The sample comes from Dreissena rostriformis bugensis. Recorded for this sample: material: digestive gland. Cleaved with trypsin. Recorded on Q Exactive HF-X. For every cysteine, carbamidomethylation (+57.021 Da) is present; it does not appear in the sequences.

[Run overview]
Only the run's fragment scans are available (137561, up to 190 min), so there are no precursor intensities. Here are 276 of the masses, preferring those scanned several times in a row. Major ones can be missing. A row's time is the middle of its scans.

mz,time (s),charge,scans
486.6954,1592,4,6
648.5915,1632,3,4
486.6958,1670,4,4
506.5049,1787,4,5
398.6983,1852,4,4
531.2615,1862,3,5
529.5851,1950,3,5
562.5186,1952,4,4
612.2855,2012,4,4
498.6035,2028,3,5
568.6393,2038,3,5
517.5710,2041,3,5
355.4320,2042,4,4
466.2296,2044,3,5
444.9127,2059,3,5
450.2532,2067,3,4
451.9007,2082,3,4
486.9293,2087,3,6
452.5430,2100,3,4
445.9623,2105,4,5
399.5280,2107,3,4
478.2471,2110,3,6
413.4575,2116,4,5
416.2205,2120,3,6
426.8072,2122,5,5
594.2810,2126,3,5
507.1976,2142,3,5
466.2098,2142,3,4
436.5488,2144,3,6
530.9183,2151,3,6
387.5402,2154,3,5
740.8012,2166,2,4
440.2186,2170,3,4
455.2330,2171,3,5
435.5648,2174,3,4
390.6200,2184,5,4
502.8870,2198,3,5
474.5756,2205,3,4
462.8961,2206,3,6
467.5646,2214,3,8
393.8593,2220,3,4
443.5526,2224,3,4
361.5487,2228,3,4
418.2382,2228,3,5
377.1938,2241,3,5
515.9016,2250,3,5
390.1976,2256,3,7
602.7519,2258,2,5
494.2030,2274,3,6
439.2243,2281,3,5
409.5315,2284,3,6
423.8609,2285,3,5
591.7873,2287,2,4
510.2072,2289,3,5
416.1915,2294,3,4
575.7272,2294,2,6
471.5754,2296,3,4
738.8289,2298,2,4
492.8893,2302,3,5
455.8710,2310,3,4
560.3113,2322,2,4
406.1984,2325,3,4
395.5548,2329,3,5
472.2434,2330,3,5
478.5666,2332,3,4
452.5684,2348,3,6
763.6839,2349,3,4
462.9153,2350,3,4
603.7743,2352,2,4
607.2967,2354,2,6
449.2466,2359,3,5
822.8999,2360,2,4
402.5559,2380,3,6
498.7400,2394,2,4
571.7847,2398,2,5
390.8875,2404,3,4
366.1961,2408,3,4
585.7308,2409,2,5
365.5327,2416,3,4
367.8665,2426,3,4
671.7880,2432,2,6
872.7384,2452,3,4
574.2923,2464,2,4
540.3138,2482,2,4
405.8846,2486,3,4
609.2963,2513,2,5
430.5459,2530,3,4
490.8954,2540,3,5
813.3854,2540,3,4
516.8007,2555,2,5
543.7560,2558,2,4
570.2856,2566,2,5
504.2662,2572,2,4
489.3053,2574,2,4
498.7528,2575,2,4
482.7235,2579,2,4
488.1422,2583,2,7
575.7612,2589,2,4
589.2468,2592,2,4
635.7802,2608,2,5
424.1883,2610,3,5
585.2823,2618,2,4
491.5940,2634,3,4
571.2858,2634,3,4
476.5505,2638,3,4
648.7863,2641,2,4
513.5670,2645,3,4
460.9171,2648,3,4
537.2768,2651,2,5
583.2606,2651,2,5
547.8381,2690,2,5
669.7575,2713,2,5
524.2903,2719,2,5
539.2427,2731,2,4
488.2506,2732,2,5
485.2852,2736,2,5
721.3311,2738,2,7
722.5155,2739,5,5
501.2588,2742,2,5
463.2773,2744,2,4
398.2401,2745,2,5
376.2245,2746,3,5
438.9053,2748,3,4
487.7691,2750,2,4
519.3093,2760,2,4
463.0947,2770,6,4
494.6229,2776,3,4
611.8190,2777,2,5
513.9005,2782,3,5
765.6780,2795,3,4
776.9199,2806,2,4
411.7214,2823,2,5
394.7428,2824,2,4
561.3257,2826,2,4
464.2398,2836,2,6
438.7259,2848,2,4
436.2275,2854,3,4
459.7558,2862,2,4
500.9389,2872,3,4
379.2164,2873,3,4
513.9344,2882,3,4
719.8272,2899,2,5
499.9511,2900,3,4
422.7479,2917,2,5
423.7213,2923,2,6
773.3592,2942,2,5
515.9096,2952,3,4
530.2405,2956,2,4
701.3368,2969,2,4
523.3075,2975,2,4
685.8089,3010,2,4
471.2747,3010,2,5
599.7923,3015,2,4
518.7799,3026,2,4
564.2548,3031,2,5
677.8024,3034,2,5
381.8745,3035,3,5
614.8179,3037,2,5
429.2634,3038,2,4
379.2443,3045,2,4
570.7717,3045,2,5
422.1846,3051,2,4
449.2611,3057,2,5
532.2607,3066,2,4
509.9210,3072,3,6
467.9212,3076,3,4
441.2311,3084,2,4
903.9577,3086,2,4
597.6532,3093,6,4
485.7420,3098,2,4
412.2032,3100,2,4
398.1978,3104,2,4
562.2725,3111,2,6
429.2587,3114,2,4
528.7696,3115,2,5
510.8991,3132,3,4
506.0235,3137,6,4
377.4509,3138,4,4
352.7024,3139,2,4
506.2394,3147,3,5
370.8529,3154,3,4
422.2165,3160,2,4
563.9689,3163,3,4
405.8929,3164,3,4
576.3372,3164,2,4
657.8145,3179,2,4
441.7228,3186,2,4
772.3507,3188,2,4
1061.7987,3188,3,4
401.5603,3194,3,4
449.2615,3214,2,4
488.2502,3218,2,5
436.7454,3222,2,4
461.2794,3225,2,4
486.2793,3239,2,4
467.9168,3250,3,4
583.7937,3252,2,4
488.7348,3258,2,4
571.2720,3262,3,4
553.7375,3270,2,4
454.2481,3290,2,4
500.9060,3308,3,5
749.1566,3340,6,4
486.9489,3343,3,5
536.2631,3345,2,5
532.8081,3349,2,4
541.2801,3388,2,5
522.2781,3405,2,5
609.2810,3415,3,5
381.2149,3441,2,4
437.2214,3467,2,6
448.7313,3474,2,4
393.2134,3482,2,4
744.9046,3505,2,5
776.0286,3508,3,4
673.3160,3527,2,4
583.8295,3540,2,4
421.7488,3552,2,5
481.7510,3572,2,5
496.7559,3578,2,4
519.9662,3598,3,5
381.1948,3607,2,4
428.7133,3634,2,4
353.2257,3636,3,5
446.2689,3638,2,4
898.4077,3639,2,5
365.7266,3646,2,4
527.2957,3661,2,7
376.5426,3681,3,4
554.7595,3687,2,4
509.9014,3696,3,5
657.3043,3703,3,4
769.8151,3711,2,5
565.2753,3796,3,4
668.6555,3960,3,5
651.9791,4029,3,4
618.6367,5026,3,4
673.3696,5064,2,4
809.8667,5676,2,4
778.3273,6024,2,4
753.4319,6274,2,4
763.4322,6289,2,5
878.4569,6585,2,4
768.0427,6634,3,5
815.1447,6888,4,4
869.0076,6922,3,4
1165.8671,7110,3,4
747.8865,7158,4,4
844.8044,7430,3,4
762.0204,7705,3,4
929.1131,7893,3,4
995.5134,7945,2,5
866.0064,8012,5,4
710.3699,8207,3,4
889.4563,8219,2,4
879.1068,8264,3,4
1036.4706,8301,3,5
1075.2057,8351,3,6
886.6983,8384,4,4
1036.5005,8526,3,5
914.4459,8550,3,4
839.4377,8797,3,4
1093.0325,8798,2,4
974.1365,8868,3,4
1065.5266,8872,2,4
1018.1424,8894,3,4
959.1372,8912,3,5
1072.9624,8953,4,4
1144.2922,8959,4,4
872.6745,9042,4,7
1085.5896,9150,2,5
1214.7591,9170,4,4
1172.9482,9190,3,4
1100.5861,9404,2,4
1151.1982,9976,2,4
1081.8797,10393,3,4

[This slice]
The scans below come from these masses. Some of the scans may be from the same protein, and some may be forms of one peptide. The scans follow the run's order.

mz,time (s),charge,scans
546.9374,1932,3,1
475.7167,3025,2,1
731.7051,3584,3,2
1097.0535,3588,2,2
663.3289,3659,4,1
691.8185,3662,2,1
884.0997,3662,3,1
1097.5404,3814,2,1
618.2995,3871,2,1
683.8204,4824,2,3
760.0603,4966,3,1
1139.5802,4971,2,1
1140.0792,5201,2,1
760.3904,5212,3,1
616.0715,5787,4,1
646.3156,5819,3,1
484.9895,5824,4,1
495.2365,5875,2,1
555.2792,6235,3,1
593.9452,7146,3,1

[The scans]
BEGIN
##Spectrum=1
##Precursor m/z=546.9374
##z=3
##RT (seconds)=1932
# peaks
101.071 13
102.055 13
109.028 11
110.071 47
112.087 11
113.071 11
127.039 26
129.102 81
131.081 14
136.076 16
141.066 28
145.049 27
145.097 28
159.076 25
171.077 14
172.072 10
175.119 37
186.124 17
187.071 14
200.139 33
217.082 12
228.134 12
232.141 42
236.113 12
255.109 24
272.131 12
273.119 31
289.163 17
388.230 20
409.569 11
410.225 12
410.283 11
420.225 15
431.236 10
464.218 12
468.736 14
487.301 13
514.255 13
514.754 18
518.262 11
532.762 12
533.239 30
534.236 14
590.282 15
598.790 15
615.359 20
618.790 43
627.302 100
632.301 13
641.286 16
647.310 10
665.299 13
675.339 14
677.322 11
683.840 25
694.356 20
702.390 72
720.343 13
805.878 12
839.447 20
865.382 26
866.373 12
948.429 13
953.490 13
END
ID: GTNIGNENHSQVVNR
Est. probability: 0.99
Other candidates: none close
Fragment ions: {"101.071": "imm(Q)", "102.055": "imm(E)", "110.071": "imm(H)", "112.087": "imm(R-NH3)", "131.081": "a2", "141.066": "b2-H2O", "159.076": "b2", "172.072": "int GN", "175.119": "y1", "200.139": "int NI-CO", "228.134": "int NI", "255.109": "b3-H2O", "273.119": "b3", "289.163": "y2", "388.230": "y3", "420.225": "y7(2+)", "468.736": "y8-NH3(2+)", "487.301": "y4", "532.762": "y9-H2O(2+)", "590.282": "y10-NH3(2+)", "598.790": "y10(2+)", "615.359": "y5", "618.790": "y11-NH3(2+)", "627.302": "y11(2+)", "683.840": "y12(2+)", "702.390": "y6", "839.447": "y7", "953.490": "y8"}

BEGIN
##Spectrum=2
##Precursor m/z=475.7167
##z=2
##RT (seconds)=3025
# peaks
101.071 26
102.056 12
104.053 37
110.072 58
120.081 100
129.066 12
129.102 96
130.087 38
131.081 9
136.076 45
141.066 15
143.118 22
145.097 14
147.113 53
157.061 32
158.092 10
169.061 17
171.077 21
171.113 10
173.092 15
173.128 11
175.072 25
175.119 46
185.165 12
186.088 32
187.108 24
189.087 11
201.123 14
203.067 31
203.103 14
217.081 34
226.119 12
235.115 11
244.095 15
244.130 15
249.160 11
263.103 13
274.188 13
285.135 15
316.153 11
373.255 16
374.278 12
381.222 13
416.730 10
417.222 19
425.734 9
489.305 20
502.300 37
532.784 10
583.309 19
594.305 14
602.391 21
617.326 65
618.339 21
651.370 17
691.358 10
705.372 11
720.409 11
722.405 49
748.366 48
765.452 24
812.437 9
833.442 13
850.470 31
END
ID: SDMDEVVR
Est. probability: 0.99
Other candidates: none close
Fragment ions: {"102.056": "imm(E)", "104.053": "imm(M)", "158.092": "y1-NH3", "175.072": "a2", "175.119": "y1", "203.067": "b2", "274.188": "y2", "373.255": "y3", "502.300": "y4", "617.326": "y5", "748.366": "y6"}

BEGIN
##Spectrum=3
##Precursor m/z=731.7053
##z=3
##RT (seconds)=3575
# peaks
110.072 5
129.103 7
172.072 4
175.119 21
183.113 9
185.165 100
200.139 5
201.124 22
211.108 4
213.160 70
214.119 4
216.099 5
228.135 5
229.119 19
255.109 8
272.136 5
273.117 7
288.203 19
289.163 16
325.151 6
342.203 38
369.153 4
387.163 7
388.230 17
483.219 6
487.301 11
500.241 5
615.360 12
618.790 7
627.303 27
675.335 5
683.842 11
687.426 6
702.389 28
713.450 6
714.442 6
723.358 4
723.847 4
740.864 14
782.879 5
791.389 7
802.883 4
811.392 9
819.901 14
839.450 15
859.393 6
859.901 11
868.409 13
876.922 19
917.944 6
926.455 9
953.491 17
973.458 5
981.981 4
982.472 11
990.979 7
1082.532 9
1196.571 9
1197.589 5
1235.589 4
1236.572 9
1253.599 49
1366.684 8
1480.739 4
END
Compared with scan 1, the neutral mass is about 554.30 Da heavier. The peaks in common include scan 1's y3, y4, y5, y6, y7, y8, y11(2+) and y12(2+).
ID: IVEVNGTNIGNENHSQVVNR
Est. probability: 0.99
Other candidates: none close
Fragment ions: {"110.072": "imm(H)", "172.072": "int NG", "175.119": "y1", "185.165": "a2", "200.139": "int NI-CO", "201.124": "int VE-CO", "211.108": "int VE-H2O", "213.160": "b2", "214.119": "int VN", "216.099": "int TN", "228.135": "int NI", "229.119": "int VE", "255.109": "int NGT-H2O", "272.136": "y2-NH3", "273.117": "int NGT", "289.163": "y2", "342.203": "b3", "387.163": "int NGTN", "388.230": "y3", "487.301": "y4", "615.360": "y5", "618.790": "y11-NH3(2+)", "627.303": "y11(2+)", "675.335": "y12-NH3(2+)", "683.842": "y12(2+)", "702.389": "y6", "740.864": "y13(2+)", "782.879": "y14-NH3(2+)", "791.389": "y14(2+)", "811.392": "y15-NH3(2+)", "819.901": "y15(2+)", "839.450": "y7", "868.409": "y16-NH3(2+)", "876.922": "y16(2+)", "917.944": "y17-NH3(2+)", "926.455": "y17(2+)", "953.491": "y8", "981.981": "y18-H2O(2+)", "982.472": "y18-NH3(2+)", "990.979": "y18(2+)", "1082.532": "y9", "1196.571": "y10", "1235.589": "y11-H2O", "1236.572": "y11-NH3", "1253.599": "y11", "1366.684": "y12", "1480.739": "y13"}

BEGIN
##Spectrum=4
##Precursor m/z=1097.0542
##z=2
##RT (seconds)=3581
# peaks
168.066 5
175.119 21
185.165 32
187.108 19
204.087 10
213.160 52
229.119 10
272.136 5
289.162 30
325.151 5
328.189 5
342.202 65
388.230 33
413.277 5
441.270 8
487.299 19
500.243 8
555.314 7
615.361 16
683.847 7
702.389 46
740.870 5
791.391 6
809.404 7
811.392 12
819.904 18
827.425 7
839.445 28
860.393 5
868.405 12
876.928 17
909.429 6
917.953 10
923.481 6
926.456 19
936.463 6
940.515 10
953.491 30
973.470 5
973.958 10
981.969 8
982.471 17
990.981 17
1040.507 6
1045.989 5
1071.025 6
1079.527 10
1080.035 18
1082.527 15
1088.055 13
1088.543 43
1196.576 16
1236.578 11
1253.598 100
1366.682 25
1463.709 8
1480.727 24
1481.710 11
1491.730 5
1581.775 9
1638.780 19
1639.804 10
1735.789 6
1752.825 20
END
The same neutral mass as scan 3, at another charge and at about the same time. Shared peaks include that scan's y12(2+), y13, y13(2+), y14(2+), y15(2+), y16(2+), y17(2+) and y18(2+).
ID: IVEVNGTNIGNENHSQVVNR
Est. probability: 0.99
Other candidates: none close
Fragment ions: {"175.119": "y1", "185.165": "a2", "213.160": "b2", "229.119": "int VE", "272.136": "y2-NH3", "289.162": "y2", "328.189": "int VEV", "342.202": "b3", "388.230": "y3", "413.277": "a4", "441.270": "b4", "487.299": "y4", "555.314": "b5", "615.361": "y5", "683.847": "y12(2+)", "702.389": "y6", "740.870": "y13(2+)", "791.391": "y14(2+)", "811.392": "y15-NH3(2+)", "819.904": "y15(2+)", "827.425": "b8", "839.445": "y7", "868.405": "y16-NH3(2+)", "876.928": "y16(2+)", "923.481": "b9-NH3", "926.456": "y17(2+)", "936.463": "y8-NH3", "940.515": "b9", "953.491": "y8", "981.969": "y18-H2O(2+)", "982.471": "y18-NH3(2+)", "990.981": "y18(2+)", "1040.507": "y19(2+)", "1082.527": "y9", "1088.055": "prec-H2O(2+)", "1088.543": "prec-NH3(2+)", "1196.576": "y10", "1236.578": "y11-NH3", "1253.598": "y11", "1366.682": "y12", "1463.709": "y13-NH3", "1480.727": "y13", "1491.730": "b14", "1581.775": "y14", "1638.780": "y15", "1752.825": "y16"}

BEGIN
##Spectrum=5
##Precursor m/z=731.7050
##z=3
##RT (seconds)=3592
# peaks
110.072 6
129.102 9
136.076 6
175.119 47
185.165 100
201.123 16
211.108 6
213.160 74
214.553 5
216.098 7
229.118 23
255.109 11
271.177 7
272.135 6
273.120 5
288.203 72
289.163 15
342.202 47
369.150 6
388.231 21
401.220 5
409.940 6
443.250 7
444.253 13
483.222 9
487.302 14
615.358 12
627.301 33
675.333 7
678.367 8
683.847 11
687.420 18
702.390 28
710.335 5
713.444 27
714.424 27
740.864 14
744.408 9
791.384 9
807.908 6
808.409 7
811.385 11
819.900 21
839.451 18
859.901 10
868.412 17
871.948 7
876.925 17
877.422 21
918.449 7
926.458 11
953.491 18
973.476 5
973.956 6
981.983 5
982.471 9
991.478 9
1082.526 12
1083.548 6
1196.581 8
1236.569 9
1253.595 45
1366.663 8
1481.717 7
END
Same neutral mass as scan 4, in a different charge state and at about the same time. Recurring here: that scan's y11, y12, y12(2+), y13(2+), y14(2+), y15(2+), y16(2+) and y17(2+).
ID: IVEVNGTNIGNENHSQVVNR
Est. probability: 0.99
Other candidates: none close
Fragment ions: {"110.072": "imm(H)", "175.119": "y1", "185.165": "a2", "201.123": "int VE-CO", "211.108": "int VE-H2O", "213.160": "b2", "216.098": "int TN", "229.118": "int VE", "255.109": "int NGT-H2O", "272.135": "y2-NH3", "273.120": "int NGT", "289.163": "y2", "342.202": "b3", "388.231": "y3", "487.302": "y4", "615.358": "y5", "627.301": "y11(2+)", "675.333": "y12-NH3(2+)", "683.847": "y12(2+)", "702.390": "y6", "740.864": "y13(2+)", "791.384": "y14(2+)", "811.385": "y15-NH3(2+)", "819.900": "y15(2+)", "839.451": "y7", "868.412": "y16-NH3(2+)", "876.925": "y16(2+)", "877.422": "y16(2+)+i", "926.458": "y17(2+)", "953.491": "y8", "981.983": "y18-H2O(2+)", "982.471": "y18-NH3(2+)", "1082.526": "y9", "1196.581": "y10", "1236.569": "y11-NH3", "1253.595": "y11", "1366.663": "y12"}

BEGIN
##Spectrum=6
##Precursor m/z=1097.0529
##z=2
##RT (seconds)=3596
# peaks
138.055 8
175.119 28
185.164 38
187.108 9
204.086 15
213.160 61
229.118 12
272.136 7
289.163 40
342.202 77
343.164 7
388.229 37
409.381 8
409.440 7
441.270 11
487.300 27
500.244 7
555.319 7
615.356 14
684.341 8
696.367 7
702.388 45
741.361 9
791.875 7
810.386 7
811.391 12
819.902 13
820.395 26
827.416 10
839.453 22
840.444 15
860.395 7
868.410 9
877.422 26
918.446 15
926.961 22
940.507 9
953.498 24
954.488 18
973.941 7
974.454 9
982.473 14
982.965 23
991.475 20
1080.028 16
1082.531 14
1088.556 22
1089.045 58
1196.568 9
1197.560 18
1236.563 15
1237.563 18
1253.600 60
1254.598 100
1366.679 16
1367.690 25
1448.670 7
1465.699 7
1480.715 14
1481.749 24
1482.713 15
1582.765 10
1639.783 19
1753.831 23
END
Same neutral mass as scan 5, at another charge and at about the same time. Recurring here: scan 5's y6, y7, y8, y9, y10, y11, y12 and y15(2+).
ID: IVEVNGTNIGNENHSQVVNR
Est. probability: 0.99
Other candidates: none close
Fragment ions: {"175.119": "y1", "185.164": "a2", "213.160": "b2", "229.118": "int VE", "272.136": "y2-NH3", "289.163": "y2", "342.202": "b3", "343.164": "int EVN", "388.229": "y3", "441.270": "b4", "487.300": "y4", "555.319": "b5", "615.356": "y5", "702.388": "y6", "811.391": "y15-NH3(2+)", "819.902": "y15(2+)", "827.416": "b8", "839.453": "y7", "868.410": "y16-NH3(2+)", "940.507": "b9", "953.498": "y8", "982.473": "y18-NH3(2+)", "1082.531": "y9", "1196.568": "y10", "1236.563": "y11-NH3", "1237.563": "y11-NH3+i", "1253.600": "y11", "1366.679": "y12", "1367.690": "y12+i", "1480.715": "y13"}

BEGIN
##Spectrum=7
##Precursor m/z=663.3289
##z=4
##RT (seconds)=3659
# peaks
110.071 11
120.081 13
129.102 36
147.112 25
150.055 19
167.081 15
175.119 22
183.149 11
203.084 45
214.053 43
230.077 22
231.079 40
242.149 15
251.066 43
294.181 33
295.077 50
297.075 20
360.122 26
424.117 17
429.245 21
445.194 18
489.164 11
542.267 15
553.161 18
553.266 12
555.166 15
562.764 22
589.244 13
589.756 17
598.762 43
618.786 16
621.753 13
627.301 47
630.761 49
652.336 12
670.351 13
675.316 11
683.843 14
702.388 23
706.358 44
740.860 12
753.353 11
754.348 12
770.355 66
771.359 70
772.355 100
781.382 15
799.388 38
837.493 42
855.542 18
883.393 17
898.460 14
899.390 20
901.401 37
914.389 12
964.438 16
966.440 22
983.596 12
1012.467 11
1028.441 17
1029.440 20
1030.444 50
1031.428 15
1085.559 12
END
Against scan 3, the neutral mass is about 457.19 Da heavier. Shared peaks include that scan's y1, y6, y11(2+), y12(2+) and y13(2+). Moved by the same mass: that scan's b2 to 670.351 (b6 here), b3 to 799.388 (b7 here).
ID: EGDRIVEVNGTNIGNENHSQVVNR
Est. probability: 0.90
Other candidates: none close
Fragment ions: {"110.071": "imm(H)", "175.119": "y1", "553.266": "b5-H2O", "618.786": "y11-NH3(2+)", "627.301": "y11(2+)", "652.336": "b6-H2O", "670.351": "b6", "683.843": "y12(2+)", "702.388": "y6", "740.860": "y13(2+)", "781.382": "b7-H2O", "799.388": "b7", "898.460": "b8", "966.440": "b18-NH3(2+)"}

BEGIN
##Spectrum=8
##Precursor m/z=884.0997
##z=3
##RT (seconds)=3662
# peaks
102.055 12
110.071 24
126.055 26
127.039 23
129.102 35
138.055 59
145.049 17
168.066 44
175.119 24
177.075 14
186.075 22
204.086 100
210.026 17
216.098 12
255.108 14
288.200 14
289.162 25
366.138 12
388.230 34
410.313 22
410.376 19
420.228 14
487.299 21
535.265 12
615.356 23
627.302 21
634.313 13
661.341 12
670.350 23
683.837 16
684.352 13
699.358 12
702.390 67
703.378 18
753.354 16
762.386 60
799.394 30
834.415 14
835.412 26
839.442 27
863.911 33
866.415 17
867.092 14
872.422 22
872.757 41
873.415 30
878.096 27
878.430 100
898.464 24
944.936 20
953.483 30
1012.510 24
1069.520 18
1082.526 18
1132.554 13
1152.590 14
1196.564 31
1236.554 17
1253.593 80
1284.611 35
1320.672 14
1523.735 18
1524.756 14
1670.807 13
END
The same neutral mass as scan 7, in a different charge state and at about the same time. Shared peaks include that scan's b6, b7, b8, y1, y6, y11(2+) and y12(2+).
ID: EGDRIVEVNGTNIGNENHSQVVNR
Est. probability: 0.99
Other candidates: none close
Fragment ions: {"102.055": "a1", "110.071": "imm(H)", "175.119": "y1", "216.098": "int TN", "289.162": "y2", "388.230": "y3", "420.228": "y7(2+)", "487.299": "y4", "535.265": "b10(2+)", "615.356": "y5", "627.302": "y11(2+)", "670.350": "b6", "683.837": "y12(2+)", "699.358": "b13(2+)", "702.390": "y6", "799.394": "b7", "839.442": "y7", "878.096": "prec-H2O(3+)", "878.430": "prec-NH3(3+)", "898.464": "b8", "953.483": "y8", "1012.510": "b9", "1069.520": "b10", "1082.526": "y9", "1196.564": "y10", "1236.554": "y11-NH3", "1253.593": "y11", "1284.611": "b12"}

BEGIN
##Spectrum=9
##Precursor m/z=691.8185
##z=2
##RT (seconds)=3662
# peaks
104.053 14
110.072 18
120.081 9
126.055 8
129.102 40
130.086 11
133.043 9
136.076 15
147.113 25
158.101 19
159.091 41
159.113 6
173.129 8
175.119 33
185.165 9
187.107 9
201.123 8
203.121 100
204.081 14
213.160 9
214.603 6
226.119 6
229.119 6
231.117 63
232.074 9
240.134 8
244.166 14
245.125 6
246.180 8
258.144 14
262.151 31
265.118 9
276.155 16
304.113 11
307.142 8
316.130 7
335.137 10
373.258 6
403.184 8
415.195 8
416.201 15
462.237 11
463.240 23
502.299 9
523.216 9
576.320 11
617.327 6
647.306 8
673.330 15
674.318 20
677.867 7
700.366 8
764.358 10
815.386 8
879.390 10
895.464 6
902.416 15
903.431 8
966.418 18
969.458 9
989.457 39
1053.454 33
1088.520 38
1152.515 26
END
Against scan 2, the neutral mass is about 432.20 Da heavier. Shared peaks include scan 2's y1, y3, y4 and y5.
ID: MVVSSDM[Oxidation]DEVVR
Est. probability: 0.99
Other candidates: none close
Fragment ions: {"104.053": "imm(M)", "175.119": "y1", "203.121": "a2", "231.117": "b2", "373.258": "y3", "502.299": "y4", "617.327": "y5", "700.366": "y6-CH4SO", "764.358": "y6", "815.386": "y7-CH4SO", "879.390": "y7", "966.418": "y8", "989.457": "y9-CH4SO", "1053.454": "y9", "1088.520": "y10-CH4SO", "1152.515": "y10"}

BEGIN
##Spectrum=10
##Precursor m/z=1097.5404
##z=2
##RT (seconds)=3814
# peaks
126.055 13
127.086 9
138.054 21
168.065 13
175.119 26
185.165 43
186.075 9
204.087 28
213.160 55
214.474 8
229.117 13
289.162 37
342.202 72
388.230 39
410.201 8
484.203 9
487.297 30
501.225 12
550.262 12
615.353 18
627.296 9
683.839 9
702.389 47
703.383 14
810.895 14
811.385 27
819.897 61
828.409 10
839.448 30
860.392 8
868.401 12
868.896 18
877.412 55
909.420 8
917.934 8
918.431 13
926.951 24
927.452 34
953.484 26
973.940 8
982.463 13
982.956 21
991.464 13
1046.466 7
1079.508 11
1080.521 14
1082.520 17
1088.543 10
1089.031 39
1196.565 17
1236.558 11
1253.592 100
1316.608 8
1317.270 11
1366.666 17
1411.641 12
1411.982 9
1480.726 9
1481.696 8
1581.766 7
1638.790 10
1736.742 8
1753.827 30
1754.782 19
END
Relative to scan 3, the neutral mass is about 0.97 Da heavier. Recurring here: that scan's y9, y10, y11, y11(2+), y12, y12(2+), y13 and y15(2+). Moved by the same mass, divided by the ion's charge: that scan's y16(2+) to 877.412, y17(2+) to 926.951, y18(2+) to 991.464.
ID: IVEVN[Deamidated]GTNIGNENHSQVVNR
Est. probability: 0.99
Other candidates: none close
Fragment ions: {"175.119": "y1", "185.165": "a2", "213.160": "b2", "229.117": "int VE", "289.162": "y2", "342.202": "b3", "388.230": "y3", "487.297": "y4", "615.353": "y5", "627.296": "y11(2+)", "683.839": "y12(2+)", "702.389": "y6", "810.895": "y15-H2O(2+)", "811.385": "b8-NH3", "819.897": "y15(2+)", "828.409": "b8", "839.448": "y7", "868.401": "y16-H2O(2+)", "868.896": "y16-NH3(2+)", "877.412": "y16(2+)", "917.934": "y17-H2O(2+)", "918.431": "y17-NH3(2+)", "926.951": "y17(2+)", "927.452": "y17(2+)+i", "953.484": "y8", "982.463": "y18-H2O(2+)", "982.956": "y18-NH3(2+)", "991.464": "y18(2+)", "1082.520": "y9", "1088.543": "prec-H2O(2+)", "1089.031": "prec-NH3(2+)", "1196.565": "y10", "1236.558": "y11-NH3", "1253.592": "y11", "1366.666": "y12", "1480.726": "y13", "1581.766": "y14", "1638.790": "y15", "1753.827": "y16"}

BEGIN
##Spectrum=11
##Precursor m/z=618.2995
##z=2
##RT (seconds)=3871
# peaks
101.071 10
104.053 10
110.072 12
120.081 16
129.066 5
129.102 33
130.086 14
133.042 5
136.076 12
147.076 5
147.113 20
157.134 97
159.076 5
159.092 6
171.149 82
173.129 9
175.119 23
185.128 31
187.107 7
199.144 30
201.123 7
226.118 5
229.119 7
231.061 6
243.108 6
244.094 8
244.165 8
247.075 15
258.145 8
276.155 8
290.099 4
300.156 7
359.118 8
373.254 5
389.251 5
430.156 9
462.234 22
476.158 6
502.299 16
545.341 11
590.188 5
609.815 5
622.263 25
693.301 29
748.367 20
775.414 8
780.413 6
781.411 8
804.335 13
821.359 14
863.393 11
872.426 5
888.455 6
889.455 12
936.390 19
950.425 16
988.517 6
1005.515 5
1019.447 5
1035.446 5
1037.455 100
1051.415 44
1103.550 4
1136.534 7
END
Compared with scan 2, the neutral mass is about 285.17 Da heavier. The peaks in common include that scan's y1, y3, y4 and y6.
ID: VVSSDMDEVVR
Est. probability: 0.99
Other candidates: none close
Fragment ions: {"104.053": "imm(M)", "171.149": "a2", "175.119": "y1", "199.144": "b2", "290.099": "int SSD", "373.254": "y3", "502.299": "y4", "748.367": "y6", "863.393": "y7", "950.425": "y8", "1019.447": "y9-H2O", "1037.455": "y9", "1136.534": "y10"}

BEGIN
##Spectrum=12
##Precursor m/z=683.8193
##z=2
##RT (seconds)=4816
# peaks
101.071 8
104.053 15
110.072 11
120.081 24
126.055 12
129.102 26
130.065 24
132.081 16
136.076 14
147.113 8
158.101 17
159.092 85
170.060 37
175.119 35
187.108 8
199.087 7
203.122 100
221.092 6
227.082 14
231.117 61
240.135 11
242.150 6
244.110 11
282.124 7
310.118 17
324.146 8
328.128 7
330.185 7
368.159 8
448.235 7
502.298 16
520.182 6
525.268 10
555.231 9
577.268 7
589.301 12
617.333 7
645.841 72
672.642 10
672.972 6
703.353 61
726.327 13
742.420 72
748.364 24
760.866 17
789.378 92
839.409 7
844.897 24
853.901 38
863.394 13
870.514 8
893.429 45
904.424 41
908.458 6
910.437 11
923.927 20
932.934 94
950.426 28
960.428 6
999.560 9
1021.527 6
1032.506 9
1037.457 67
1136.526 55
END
Relative to scan 9, this peptide measures about 16.00 Da lighter. Recurring here: that scan's b2, y1 and y4. Shifted by that mass: scan 9's y6 to 748.364, y7 to 863.394, y8 to 950.426, y9 to 1037.457, y10 to 1136.526.
ID: MVVSSDMDEVVR
Est. probability: 0.99
Other candidates: none close
Fragment ions: {"104.053": "imm(M)", "175.119": "y1", "203.122": "a2", "231.117": "b2", "330.185": "b3", "502.298": "y4", "748.364": "y6", "863.394": "y7", "950.426": "y8", "1037.457": "y9", "1136.526": "y10"}

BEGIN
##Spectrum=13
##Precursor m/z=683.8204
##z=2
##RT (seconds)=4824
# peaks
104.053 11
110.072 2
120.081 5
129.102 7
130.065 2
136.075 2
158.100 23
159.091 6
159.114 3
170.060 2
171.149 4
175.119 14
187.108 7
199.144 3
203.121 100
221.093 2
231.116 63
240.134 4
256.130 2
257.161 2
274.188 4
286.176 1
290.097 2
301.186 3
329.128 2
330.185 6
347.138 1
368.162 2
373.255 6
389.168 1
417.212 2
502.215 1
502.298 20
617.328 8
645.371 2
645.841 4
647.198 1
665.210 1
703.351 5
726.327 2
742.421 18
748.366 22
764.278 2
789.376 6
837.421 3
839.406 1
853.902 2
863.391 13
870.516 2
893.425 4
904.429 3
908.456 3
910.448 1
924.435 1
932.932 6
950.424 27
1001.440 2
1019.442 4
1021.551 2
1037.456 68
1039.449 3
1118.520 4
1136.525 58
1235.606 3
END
Same precursor as scan 12 and at about the same time. Recurring here: that scan's b3, y1, y4, y6, y7, y8, y9 and y10.
ID: MVVSSDMDEVVR
Est. probability: 0.99
Other candidates: none close
Fragment ions: {"104.053": "imm(M)", "159.114": "int VS-CO", "171.149": "int VV-CO", "175.119": "y1", "187.108": "int VS", "199.144": "int VV", "203.121": "a2", "231.116": "b2", "257.161": "y2-NH3", "274.188": "y2", "286.176": "int VVS", "290.097": "int SSD", "330.185": "b3", "373.255": "y3", "389.168": "int VSSD", "417.212": "b4", "502.298": "y4", "617.328": "y5", "748.366": "y6", "863.391": "y7", "950.424": "y8", "1019.442": "y9-H2O", "1037.456": "y9", "1118.520": "y10-H2O", "1136.525": "y10"}

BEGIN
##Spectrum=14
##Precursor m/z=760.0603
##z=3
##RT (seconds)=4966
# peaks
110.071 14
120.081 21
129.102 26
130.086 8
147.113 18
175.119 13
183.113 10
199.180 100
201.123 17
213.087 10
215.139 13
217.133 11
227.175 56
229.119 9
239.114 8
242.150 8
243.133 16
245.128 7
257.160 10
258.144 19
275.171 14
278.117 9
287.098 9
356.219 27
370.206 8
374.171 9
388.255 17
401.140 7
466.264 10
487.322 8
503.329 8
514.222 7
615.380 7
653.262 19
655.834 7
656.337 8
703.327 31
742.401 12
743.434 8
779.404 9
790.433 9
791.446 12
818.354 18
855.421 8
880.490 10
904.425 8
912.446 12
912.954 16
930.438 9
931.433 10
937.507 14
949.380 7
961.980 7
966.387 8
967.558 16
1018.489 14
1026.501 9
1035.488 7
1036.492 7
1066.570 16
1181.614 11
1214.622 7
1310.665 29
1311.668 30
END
ID: IIEVNGDNIEDVSHQQVIQK
Est. probability: 0.99
Other candidates: none close
Fragment ions: {"110.071": "imm(H)", "129.102": "y1-H2O", "130.086": "y1-NH3", "147.113": "y1", "199.180": "a2", "201.123": "int EV-CO", "215.139": "int IE-CO", "227.175": "b2", "229.119": "int EV", "242.150": "int IQ", "243.133": "int IE", "257.160": "y2-H2O", "258.144": "y2-NH3", "275.171": "y2", "287.098": "int NGD", "356.219": "b3", "388.255": "y3", "401.140": "int NGDN", "487.322": "y4", "615.380": "y5", "655.834": "y11(2+)", "656.337": "y11(2+)+i", "743.434": "y6", "855.421": "b8", "880.490": "y7", "912.446": "y16(2+)", "912.954": "y16(2+)+i", "961.980": "y17(2+)", "1026.501": "y18(2+)", "1181.614": "y10", "1310.665": "y11", "1311.668": "y11+i"}

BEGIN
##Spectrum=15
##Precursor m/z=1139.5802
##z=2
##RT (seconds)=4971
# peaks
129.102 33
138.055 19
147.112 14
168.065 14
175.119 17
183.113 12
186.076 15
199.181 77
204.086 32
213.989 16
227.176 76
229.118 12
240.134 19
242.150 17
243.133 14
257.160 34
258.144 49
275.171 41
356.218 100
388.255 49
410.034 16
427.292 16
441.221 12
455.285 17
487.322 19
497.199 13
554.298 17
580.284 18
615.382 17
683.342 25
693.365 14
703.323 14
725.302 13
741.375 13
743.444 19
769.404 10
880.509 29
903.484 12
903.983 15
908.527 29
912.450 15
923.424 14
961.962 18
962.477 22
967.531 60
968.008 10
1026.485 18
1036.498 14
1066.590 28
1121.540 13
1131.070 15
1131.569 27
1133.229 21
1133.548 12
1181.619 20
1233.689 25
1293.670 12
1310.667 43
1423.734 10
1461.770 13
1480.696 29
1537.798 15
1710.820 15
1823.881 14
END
The same neutral mass as scan 14, in a different charge state and at about the same time. Recurring here: that scan's y4, y5, y6, y7, y10, y11, y16(2+) and y18(2+).
ID: IIEVNGDNIEDVSHQQVIQK
Est. probability: 0.90
Other candidates: none close
Fragment ions: {"129.102": "y1-H2O", "147.112": "y1", "199.181": "a2", "227.176": "b2", "229.118": "int EV", "242.150": "int IQ", "243.133": "int IE", "257.160": "y2-H2O", "258.144": "y2-NH3", "275.171": "y2", "356.218": "b3", "388.255": "y3", "427.292": "a4", "455.285": "b4", "487.322": "y4", "615.382": "y5", "741.375": "b7", "743.444": "y6", "769.404": "y13(2+)", "880.509": "y7", "912.450": "y16(2+)", "967.531": "y8", "1026.485": "y18(2+)", "1066.590": "y9", "1131.070": "prec-NH3(2+)", "1131.569": "prec-NH3(2+)+i", "1181.619": "y10", "1310.667": "y11", "1423.734": "y12", "1537.798": "y13", "1823.881": "y16"}

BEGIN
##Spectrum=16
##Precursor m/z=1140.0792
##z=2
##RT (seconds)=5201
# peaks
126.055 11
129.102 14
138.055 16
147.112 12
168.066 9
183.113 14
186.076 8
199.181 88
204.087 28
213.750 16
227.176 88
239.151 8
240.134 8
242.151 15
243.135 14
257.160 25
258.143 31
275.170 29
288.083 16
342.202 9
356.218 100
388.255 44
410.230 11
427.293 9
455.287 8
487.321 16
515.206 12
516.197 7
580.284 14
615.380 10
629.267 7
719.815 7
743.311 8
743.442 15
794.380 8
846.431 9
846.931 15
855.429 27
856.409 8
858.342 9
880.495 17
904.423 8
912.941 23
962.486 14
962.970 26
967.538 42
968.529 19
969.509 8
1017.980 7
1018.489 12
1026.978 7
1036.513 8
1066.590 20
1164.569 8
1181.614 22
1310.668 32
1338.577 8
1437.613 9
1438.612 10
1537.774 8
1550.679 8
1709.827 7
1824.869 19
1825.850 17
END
Against scan 14, this peptide measures about 0.98 Da heavier. The peaks in common include that scan's y2, y3, y4, y5, y6, y7, y10 and y11. Moved by the same mass, divided by the ion's charge: that scan's b8 to 856.409, y16(2+) to 912.941, y17(2+) to 962.486, y18(2+) to 1026.978.
ID: IIEVN[Deamidated]GDNIEDVSHQQVIQK
Est. probability: 0.99
Other candidates: none close
Fragment ions: {"129.102": "y1-H2O", "147.112": "y1", "199.181": "a2", "227.176": "b2", "242.151": "int IQ", "243.135": "int IE", "257.160": "y2-H2O", "258.143": "y2-NH3", "275.170": "y2", "288.083": "int N[Deamidated]GD", "342.202": "int IEV", "356.218": "b3", "388.255": "y3", "427.293": "a4", "455.287": "b4", "487.321": "y4", "615.380": "y5", "743.442": "y6", "846.431": "y15-H2O(2+)", "846.931": "y15-H2O(2+)+i", "855.429": "y15(2+)", "856.409": "b8", "880.495": "y7", "904.423": "y16-NH3(2+)", "912.941": "y16(2+)", "962.486": "y17(2+)", "967.538": "y8", "1017.980": "y18-H2O(2+)", "1018.489": "y18-NH3(2+)", "1026.978": "y18(2+)", "1066.590": "y9", "1181.614": "y10", "1310.668": "y11", "1537.774": "y13", "1709.827": "y15", "1824.869": "y16"}

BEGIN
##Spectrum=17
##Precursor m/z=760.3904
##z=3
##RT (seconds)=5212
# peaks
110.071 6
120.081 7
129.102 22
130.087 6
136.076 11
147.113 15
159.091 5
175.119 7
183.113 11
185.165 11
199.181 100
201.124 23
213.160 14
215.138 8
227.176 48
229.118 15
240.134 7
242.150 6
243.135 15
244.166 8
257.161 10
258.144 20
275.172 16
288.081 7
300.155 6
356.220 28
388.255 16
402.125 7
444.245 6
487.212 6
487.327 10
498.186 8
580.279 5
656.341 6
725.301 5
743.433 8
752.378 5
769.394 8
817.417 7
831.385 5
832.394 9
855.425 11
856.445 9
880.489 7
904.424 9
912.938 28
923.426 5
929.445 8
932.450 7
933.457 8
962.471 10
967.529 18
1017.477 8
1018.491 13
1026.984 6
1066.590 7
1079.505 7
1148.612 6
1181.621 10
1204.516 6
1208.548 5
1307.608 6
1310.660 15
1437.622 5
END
Same neutral mass as scan 16, in a different charge state and at about the same time. Shared peaks include that scan's y8, y9, y10, y11, y15(2+), y16(2+), y17(2+) and y18(2+).
ID: IIEVN[Deamidated]GDNIEDVSHQQVIQK
Est. probability: 0.98
Other candidates: none close
Fragment ions: {"110.071": "imm(H)", "129.102": "y1-H2O", "130.087": "y1-NH3", "147.113": "y1", "185.165": "int VI-CO", "199.181": "a2", "201.124": "int EV-CO", "213.160": "int VI", "215.138": "int IE-CO", "227.176": "b2", "229.118": "int EV", "242.150": "int IQ", "243.135": "int IE", "244.166": "y4(2+)", "257.161": "y2-H2O", "258.144": "y2-NH3", "275.172": "y2", "288.081": "int N[Deamidated]GD", "356.220": "b3", "388.255": "y3", "402.125": "int N[Deamidated]GDN", "487.327": "y4", "743.433": "y6", "769.394": "y13(2+)", "855.425": "y15(2+)", "880.489": "y7", "904.424": "y16-NH3(2+)", "912.938": "y16(2+)", "962.471": "y17(2+)", "967.529": "y8", "1018.491": "y18-NH3(2+)", "1026.984": "y18(2+)", "1066.590": "y9", "1181.621": "y10", "1310.660": "y11"}

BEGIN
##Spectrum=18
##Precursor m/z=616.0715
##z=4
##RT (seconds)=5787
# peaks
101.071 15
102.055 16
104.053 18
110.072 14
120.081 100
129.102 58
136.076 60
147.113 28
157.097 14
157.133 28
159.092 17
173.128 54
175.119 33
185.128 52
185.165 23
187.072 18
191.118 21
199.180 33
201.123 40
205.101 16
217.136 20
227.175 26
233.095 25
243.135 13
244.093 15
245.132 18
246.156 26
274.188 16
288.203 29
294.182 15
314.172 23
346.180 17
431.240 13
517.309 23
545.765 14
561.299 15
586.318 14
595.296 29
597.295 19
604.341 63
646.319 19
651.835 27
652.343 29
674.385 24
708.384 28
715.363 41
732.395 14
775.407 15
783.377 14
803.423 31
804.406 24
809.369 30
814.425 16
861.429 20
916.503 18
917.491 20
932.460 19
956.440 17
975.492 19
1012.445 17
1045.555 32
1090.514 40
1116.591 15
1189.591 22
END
ID: no peptide assigned

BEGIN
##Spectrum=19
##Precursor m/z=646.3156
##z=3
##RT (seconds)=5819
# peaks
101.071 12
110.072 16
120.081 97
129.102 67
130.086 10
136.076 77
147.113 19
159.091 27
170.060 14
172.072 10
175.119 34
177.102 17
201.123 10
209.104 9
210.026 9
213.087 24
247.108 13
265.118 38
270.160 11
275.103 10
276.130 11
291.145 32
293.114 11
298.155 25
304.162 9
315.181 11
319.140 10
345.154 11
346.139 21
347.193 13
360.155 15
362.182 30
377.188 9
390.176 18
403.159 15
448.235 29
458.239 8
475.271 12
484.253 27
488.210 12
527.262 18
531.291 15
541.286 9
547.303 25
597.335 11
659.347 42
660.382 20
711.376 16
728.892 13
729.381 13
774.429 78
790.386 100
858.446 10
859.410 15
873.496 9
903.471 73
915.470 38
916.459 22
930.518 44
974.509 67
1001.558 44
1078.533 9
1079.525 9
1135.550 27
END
ID: KWPDFQGYGFNLHAEK
Est. probability: 0.98
Other candidates: none close
Fragment ions: {"101.071": "imm(Q)", "110.072": "imm(H)", "120.081": "imm(F)", "129.102": "y1-H2O", "130.086": "y1-NH3", "136.076": "imm(Y)", "147.113": "y1", "159.091": "imm(W)", "298.155": "b2-NH3", "315.181": "b2", "319.140": "int GFN", "347.193": "y3", "360.155": "int PDF", "458.239": "y8(2+)", "484.253": "y4", "527.262": "b4", "597.335": "y5", "711.376": "y6", "858.446": "y7", "859.410": "b7", "915.470": "y8", "1078.533": "y9", "1135.550": "y10"}

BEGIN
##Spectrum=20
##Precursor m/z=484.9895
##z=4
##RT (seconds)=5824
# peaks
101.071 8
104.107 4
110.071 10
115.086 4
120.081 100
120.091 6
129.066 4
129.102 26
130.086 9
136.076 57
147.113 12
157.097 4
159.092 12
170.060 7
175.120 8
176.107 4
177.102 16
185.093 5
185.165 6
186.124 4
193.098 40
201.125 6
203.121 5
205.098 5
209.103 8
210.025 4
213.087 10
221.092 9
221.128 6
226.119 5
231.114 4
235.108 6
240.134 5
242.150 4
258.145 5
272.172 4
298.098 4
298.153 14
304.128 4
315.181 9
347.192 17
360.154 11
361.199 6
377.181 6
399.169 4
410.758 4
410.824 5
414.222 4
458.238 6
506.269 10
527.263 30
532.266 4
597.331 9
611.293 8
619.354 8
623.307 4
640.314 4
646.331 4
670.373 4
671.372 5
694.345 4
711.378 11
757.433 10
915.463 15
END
The same neutral mass as scan 19, at another charge and at about the same time. Shared peaks include that scan's b2, b4, y1, y3, y5, y6, y8 and y8(2+).
ID: KWPDFQGYGFNLHAEK
Est. probability: 0.90
Other candidates: none close
Fragment ions: {"101.071": "imm(Q)", "110.071": "imm(H)", "120.081": "imm(F)", "129.102": "y1-H2O", "130.086": "y1-NH3", "136.076": "imm(Y)", "147.113": "y1", "159.092": "imm(W)", "177.102": "int GF-CO", "185.093": "int PD-CO", "193.098": "int GY-CO", "205.098": "int GF", "209.103": "int HA", "213.087": "int PD", "221.092": "int GY", "258.145": "y2-H2O", "298.153": "b2-NH3", "315.181": "b2", "347.192": "y3", "360.154": "int PDF", "399.169": "int WPD", "458.238": "y8(2+)", "527.263": "b4", "597.331": "y5", "623.307": "y11-H2O(2+)", "694.345": "y6-NH3", "711.378": "y6", "915.463": "y8"}

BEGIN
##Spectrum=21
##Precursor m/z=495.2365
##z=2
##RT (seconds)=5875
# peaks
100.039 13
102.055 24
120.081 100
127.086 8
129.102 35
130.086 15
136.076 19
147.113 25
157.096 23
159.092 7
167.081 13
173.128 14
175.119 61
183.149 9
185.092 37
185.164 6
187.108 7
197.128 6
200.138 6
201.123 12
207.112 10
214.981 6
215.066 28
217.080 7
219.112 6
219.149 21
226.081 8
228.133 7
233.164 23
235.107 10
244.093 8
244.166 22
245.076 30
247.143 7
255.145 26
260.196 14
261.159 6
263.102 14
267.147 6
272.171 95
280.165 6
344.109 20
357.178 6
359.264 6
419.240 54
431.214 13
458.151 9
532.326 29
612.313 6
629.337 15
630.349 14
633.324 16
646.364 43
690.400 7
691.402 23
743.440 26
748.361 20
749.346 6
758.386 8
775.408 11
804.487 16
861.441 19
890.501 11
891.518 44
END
ID: [Acetyl]-GDENLFPR
Est. probability: 0.99
Other candidates: none close
Fragment ions: {"100.039": "b1", "102.055": "imm(E)", "120.081": "imm(F)", "175.119": "y1", "200.138": "int NL-CO", "215.066": "b2", "217.080": "int DE-CO", "226.081": "int EN-H2O", "228.133": "int NL", "233.164": "int LF-CO", "244.093": "int EN", "245.076": "int DE", "255.145": "y2-NH3", "261.159": "int LF", "272.171": "y2", "344.109": "b3", "357.178": "int ENL", "419.240": "y3", "458.151": "b4", "532.326": "y4", "629.337": "y5-NH3", "646.364": "y5", "758.386": "y6-NH3", "775.408": "y6"}

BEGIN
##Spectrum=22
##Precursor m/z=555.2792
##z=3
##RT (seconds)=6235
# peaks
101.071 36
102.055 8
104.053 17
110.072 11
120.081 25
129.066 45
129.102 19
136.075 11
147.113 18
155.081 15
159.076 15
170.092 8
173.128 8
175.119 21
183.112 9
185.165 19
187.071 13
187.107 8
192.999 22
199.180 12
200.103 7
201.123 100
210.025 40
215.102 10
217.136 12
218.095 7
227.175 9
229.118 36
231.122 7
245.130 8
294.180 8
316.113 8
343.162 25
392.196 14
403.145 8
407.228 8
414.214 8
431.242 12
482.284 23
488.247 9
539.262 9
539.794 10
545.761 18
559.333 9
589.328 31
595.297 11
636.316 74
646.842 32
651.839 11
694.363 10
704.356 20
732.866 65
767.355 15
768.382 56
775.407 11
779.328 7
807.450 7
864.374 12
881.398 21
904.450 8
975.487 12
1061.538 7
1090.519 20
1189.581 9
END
ID: TM[Oxidation]LLVDAETDKHFK
Est. probability: 0.90
Other candidates: none close
Fragment ions: {"102.055": "imm(E)", "104.053": "imm(M)", "110.072": "imm(H)", "120.081": "imm(F)", "129.102": "y1-H2O", "147.113": "y1", "294.180": "y2", "414.214": "y3-NH3", "431.242": "y3", "488.247": "y8(2+)", "545.761": "y9(2+)", "559.333": "y4", "595.297": "y10(2+)", "651.839": "y11(2+)", "775.407": "y6", "904.450": "y7", "975.487": "y8", "1090.519": "y9", "1189.581": "y10"}

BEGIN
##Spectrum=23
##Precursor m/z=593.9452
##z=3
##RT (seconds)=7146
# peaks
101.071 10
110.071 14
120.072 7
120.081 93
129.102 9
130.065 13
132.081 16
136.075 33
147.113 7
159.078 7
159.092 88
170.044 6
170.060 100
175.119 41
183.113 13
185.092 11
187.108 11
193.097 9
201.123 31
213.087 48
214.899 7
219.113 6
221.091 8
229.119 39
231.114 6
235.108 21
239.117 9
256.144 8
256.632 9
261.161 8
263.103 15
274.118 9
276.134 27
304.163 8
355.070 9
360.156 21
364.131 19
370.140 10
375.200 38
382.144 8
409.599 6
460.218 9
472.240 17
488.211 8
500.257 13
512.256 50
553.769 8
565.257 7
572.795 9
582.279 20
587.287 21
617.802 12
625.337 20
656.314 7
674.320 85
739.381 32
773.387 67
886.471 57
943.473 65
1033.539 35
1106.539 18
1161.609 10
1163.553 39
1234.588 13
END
ID: unknown

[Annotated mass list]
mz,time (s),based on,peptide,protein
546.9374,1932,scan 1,GTNIGNENHSQVVNR,PDZ domain-containing protein (A0A9D4S0R2)
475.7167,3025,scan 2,SDMDEVVR,PDZ domain-containing protein (A0A9D4S0R2)
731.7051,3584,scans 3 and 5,IVEVNGTNIGNENHSQVVNR,PDZ domain-containing protein (A0A9D4S0R2)
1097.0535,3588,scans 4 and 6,IVEVNGTNIGNENHSQVVNR,PDZ domain-containing protein (A0A9D4S0R2)
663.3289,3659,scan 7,EGDRIVEVNGTNIGNENHSQVVNR,PDZ domain-containing protein (A0A9D4S0R2)
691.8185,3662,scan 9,MVVSSDM[Oxidation]DEVVR,PDZ domain-containing protein (A0A9D4S0R2)
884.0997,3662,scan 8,EGDRIVEVNGTNIGNENHSQVVNR,PDZ domain-containing protein (A0A9D4S0R2)
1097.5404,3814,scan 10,IVEVN[Deamidated]GTNIGNENHSQVVNR,PDZ domain-containing protein (A0A9D4S0R2)
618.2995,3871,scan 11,VVSSDMDEVVR,PDZ domain-containing protein (A0A9D4S0R2)
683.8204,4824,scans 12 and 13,MVVSSDMDEVVR,PDZ domain-containing protein (A0A9D4S0R2)
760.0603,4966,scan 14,IIEVNGDNIEDVSHQQVIQK,PDZ domain-containing protein (A0A9D4S0R2)
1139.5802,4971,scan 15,IIEVNGDNIEDVSHQQVIQK,PDZ domain-containing protein (A0A9D4S0R2)
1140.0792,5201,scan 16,IIEVN[Deamidated]GDNIEDVSHQQVIQK,PDZ domain-containing protein (A0A9D4S0R2)
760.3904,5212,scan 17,IIEVN[Deamidated]GDNIEDVSHQQVIQK,PDZ domain-containing protein (A0A9D4S0R2)
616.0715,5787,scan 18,no label,-
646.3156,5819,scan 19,KWPDFQGYGFNLHAEK,PDZ domain-containing protein (A0A9D4S0R2)
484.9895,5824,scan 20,KWPDFQGYGFNLHAEK,PDZ domain-containing protein (A0A9D4S0R2)
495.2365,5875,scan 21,[Acetyl]-GDENLFPR,PDZ domain-containing protein (A0A9D4S0R2)
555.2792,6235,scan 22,TM[Oxidation]LLVDAETDKHFK,PDZ domain-containing protein (A0A9D4S0R2)
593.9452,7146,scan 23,no label,-

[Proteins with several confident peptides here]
- Scans 1, 2, 3, 4, 5, 6, 7, 8, 9, 10, 11, 12, 13, 14, 15, 16, 17, 19, 20, 21 and 22: 10 peptides of PDZ domain-containing protein (DPMN_010109, A0A9D4S0R2, Dreissena polymorpha). These scans cover residues 2-9, 53-76, 85-98, 102-113, 189-204 and 231-250 of its 442 residues.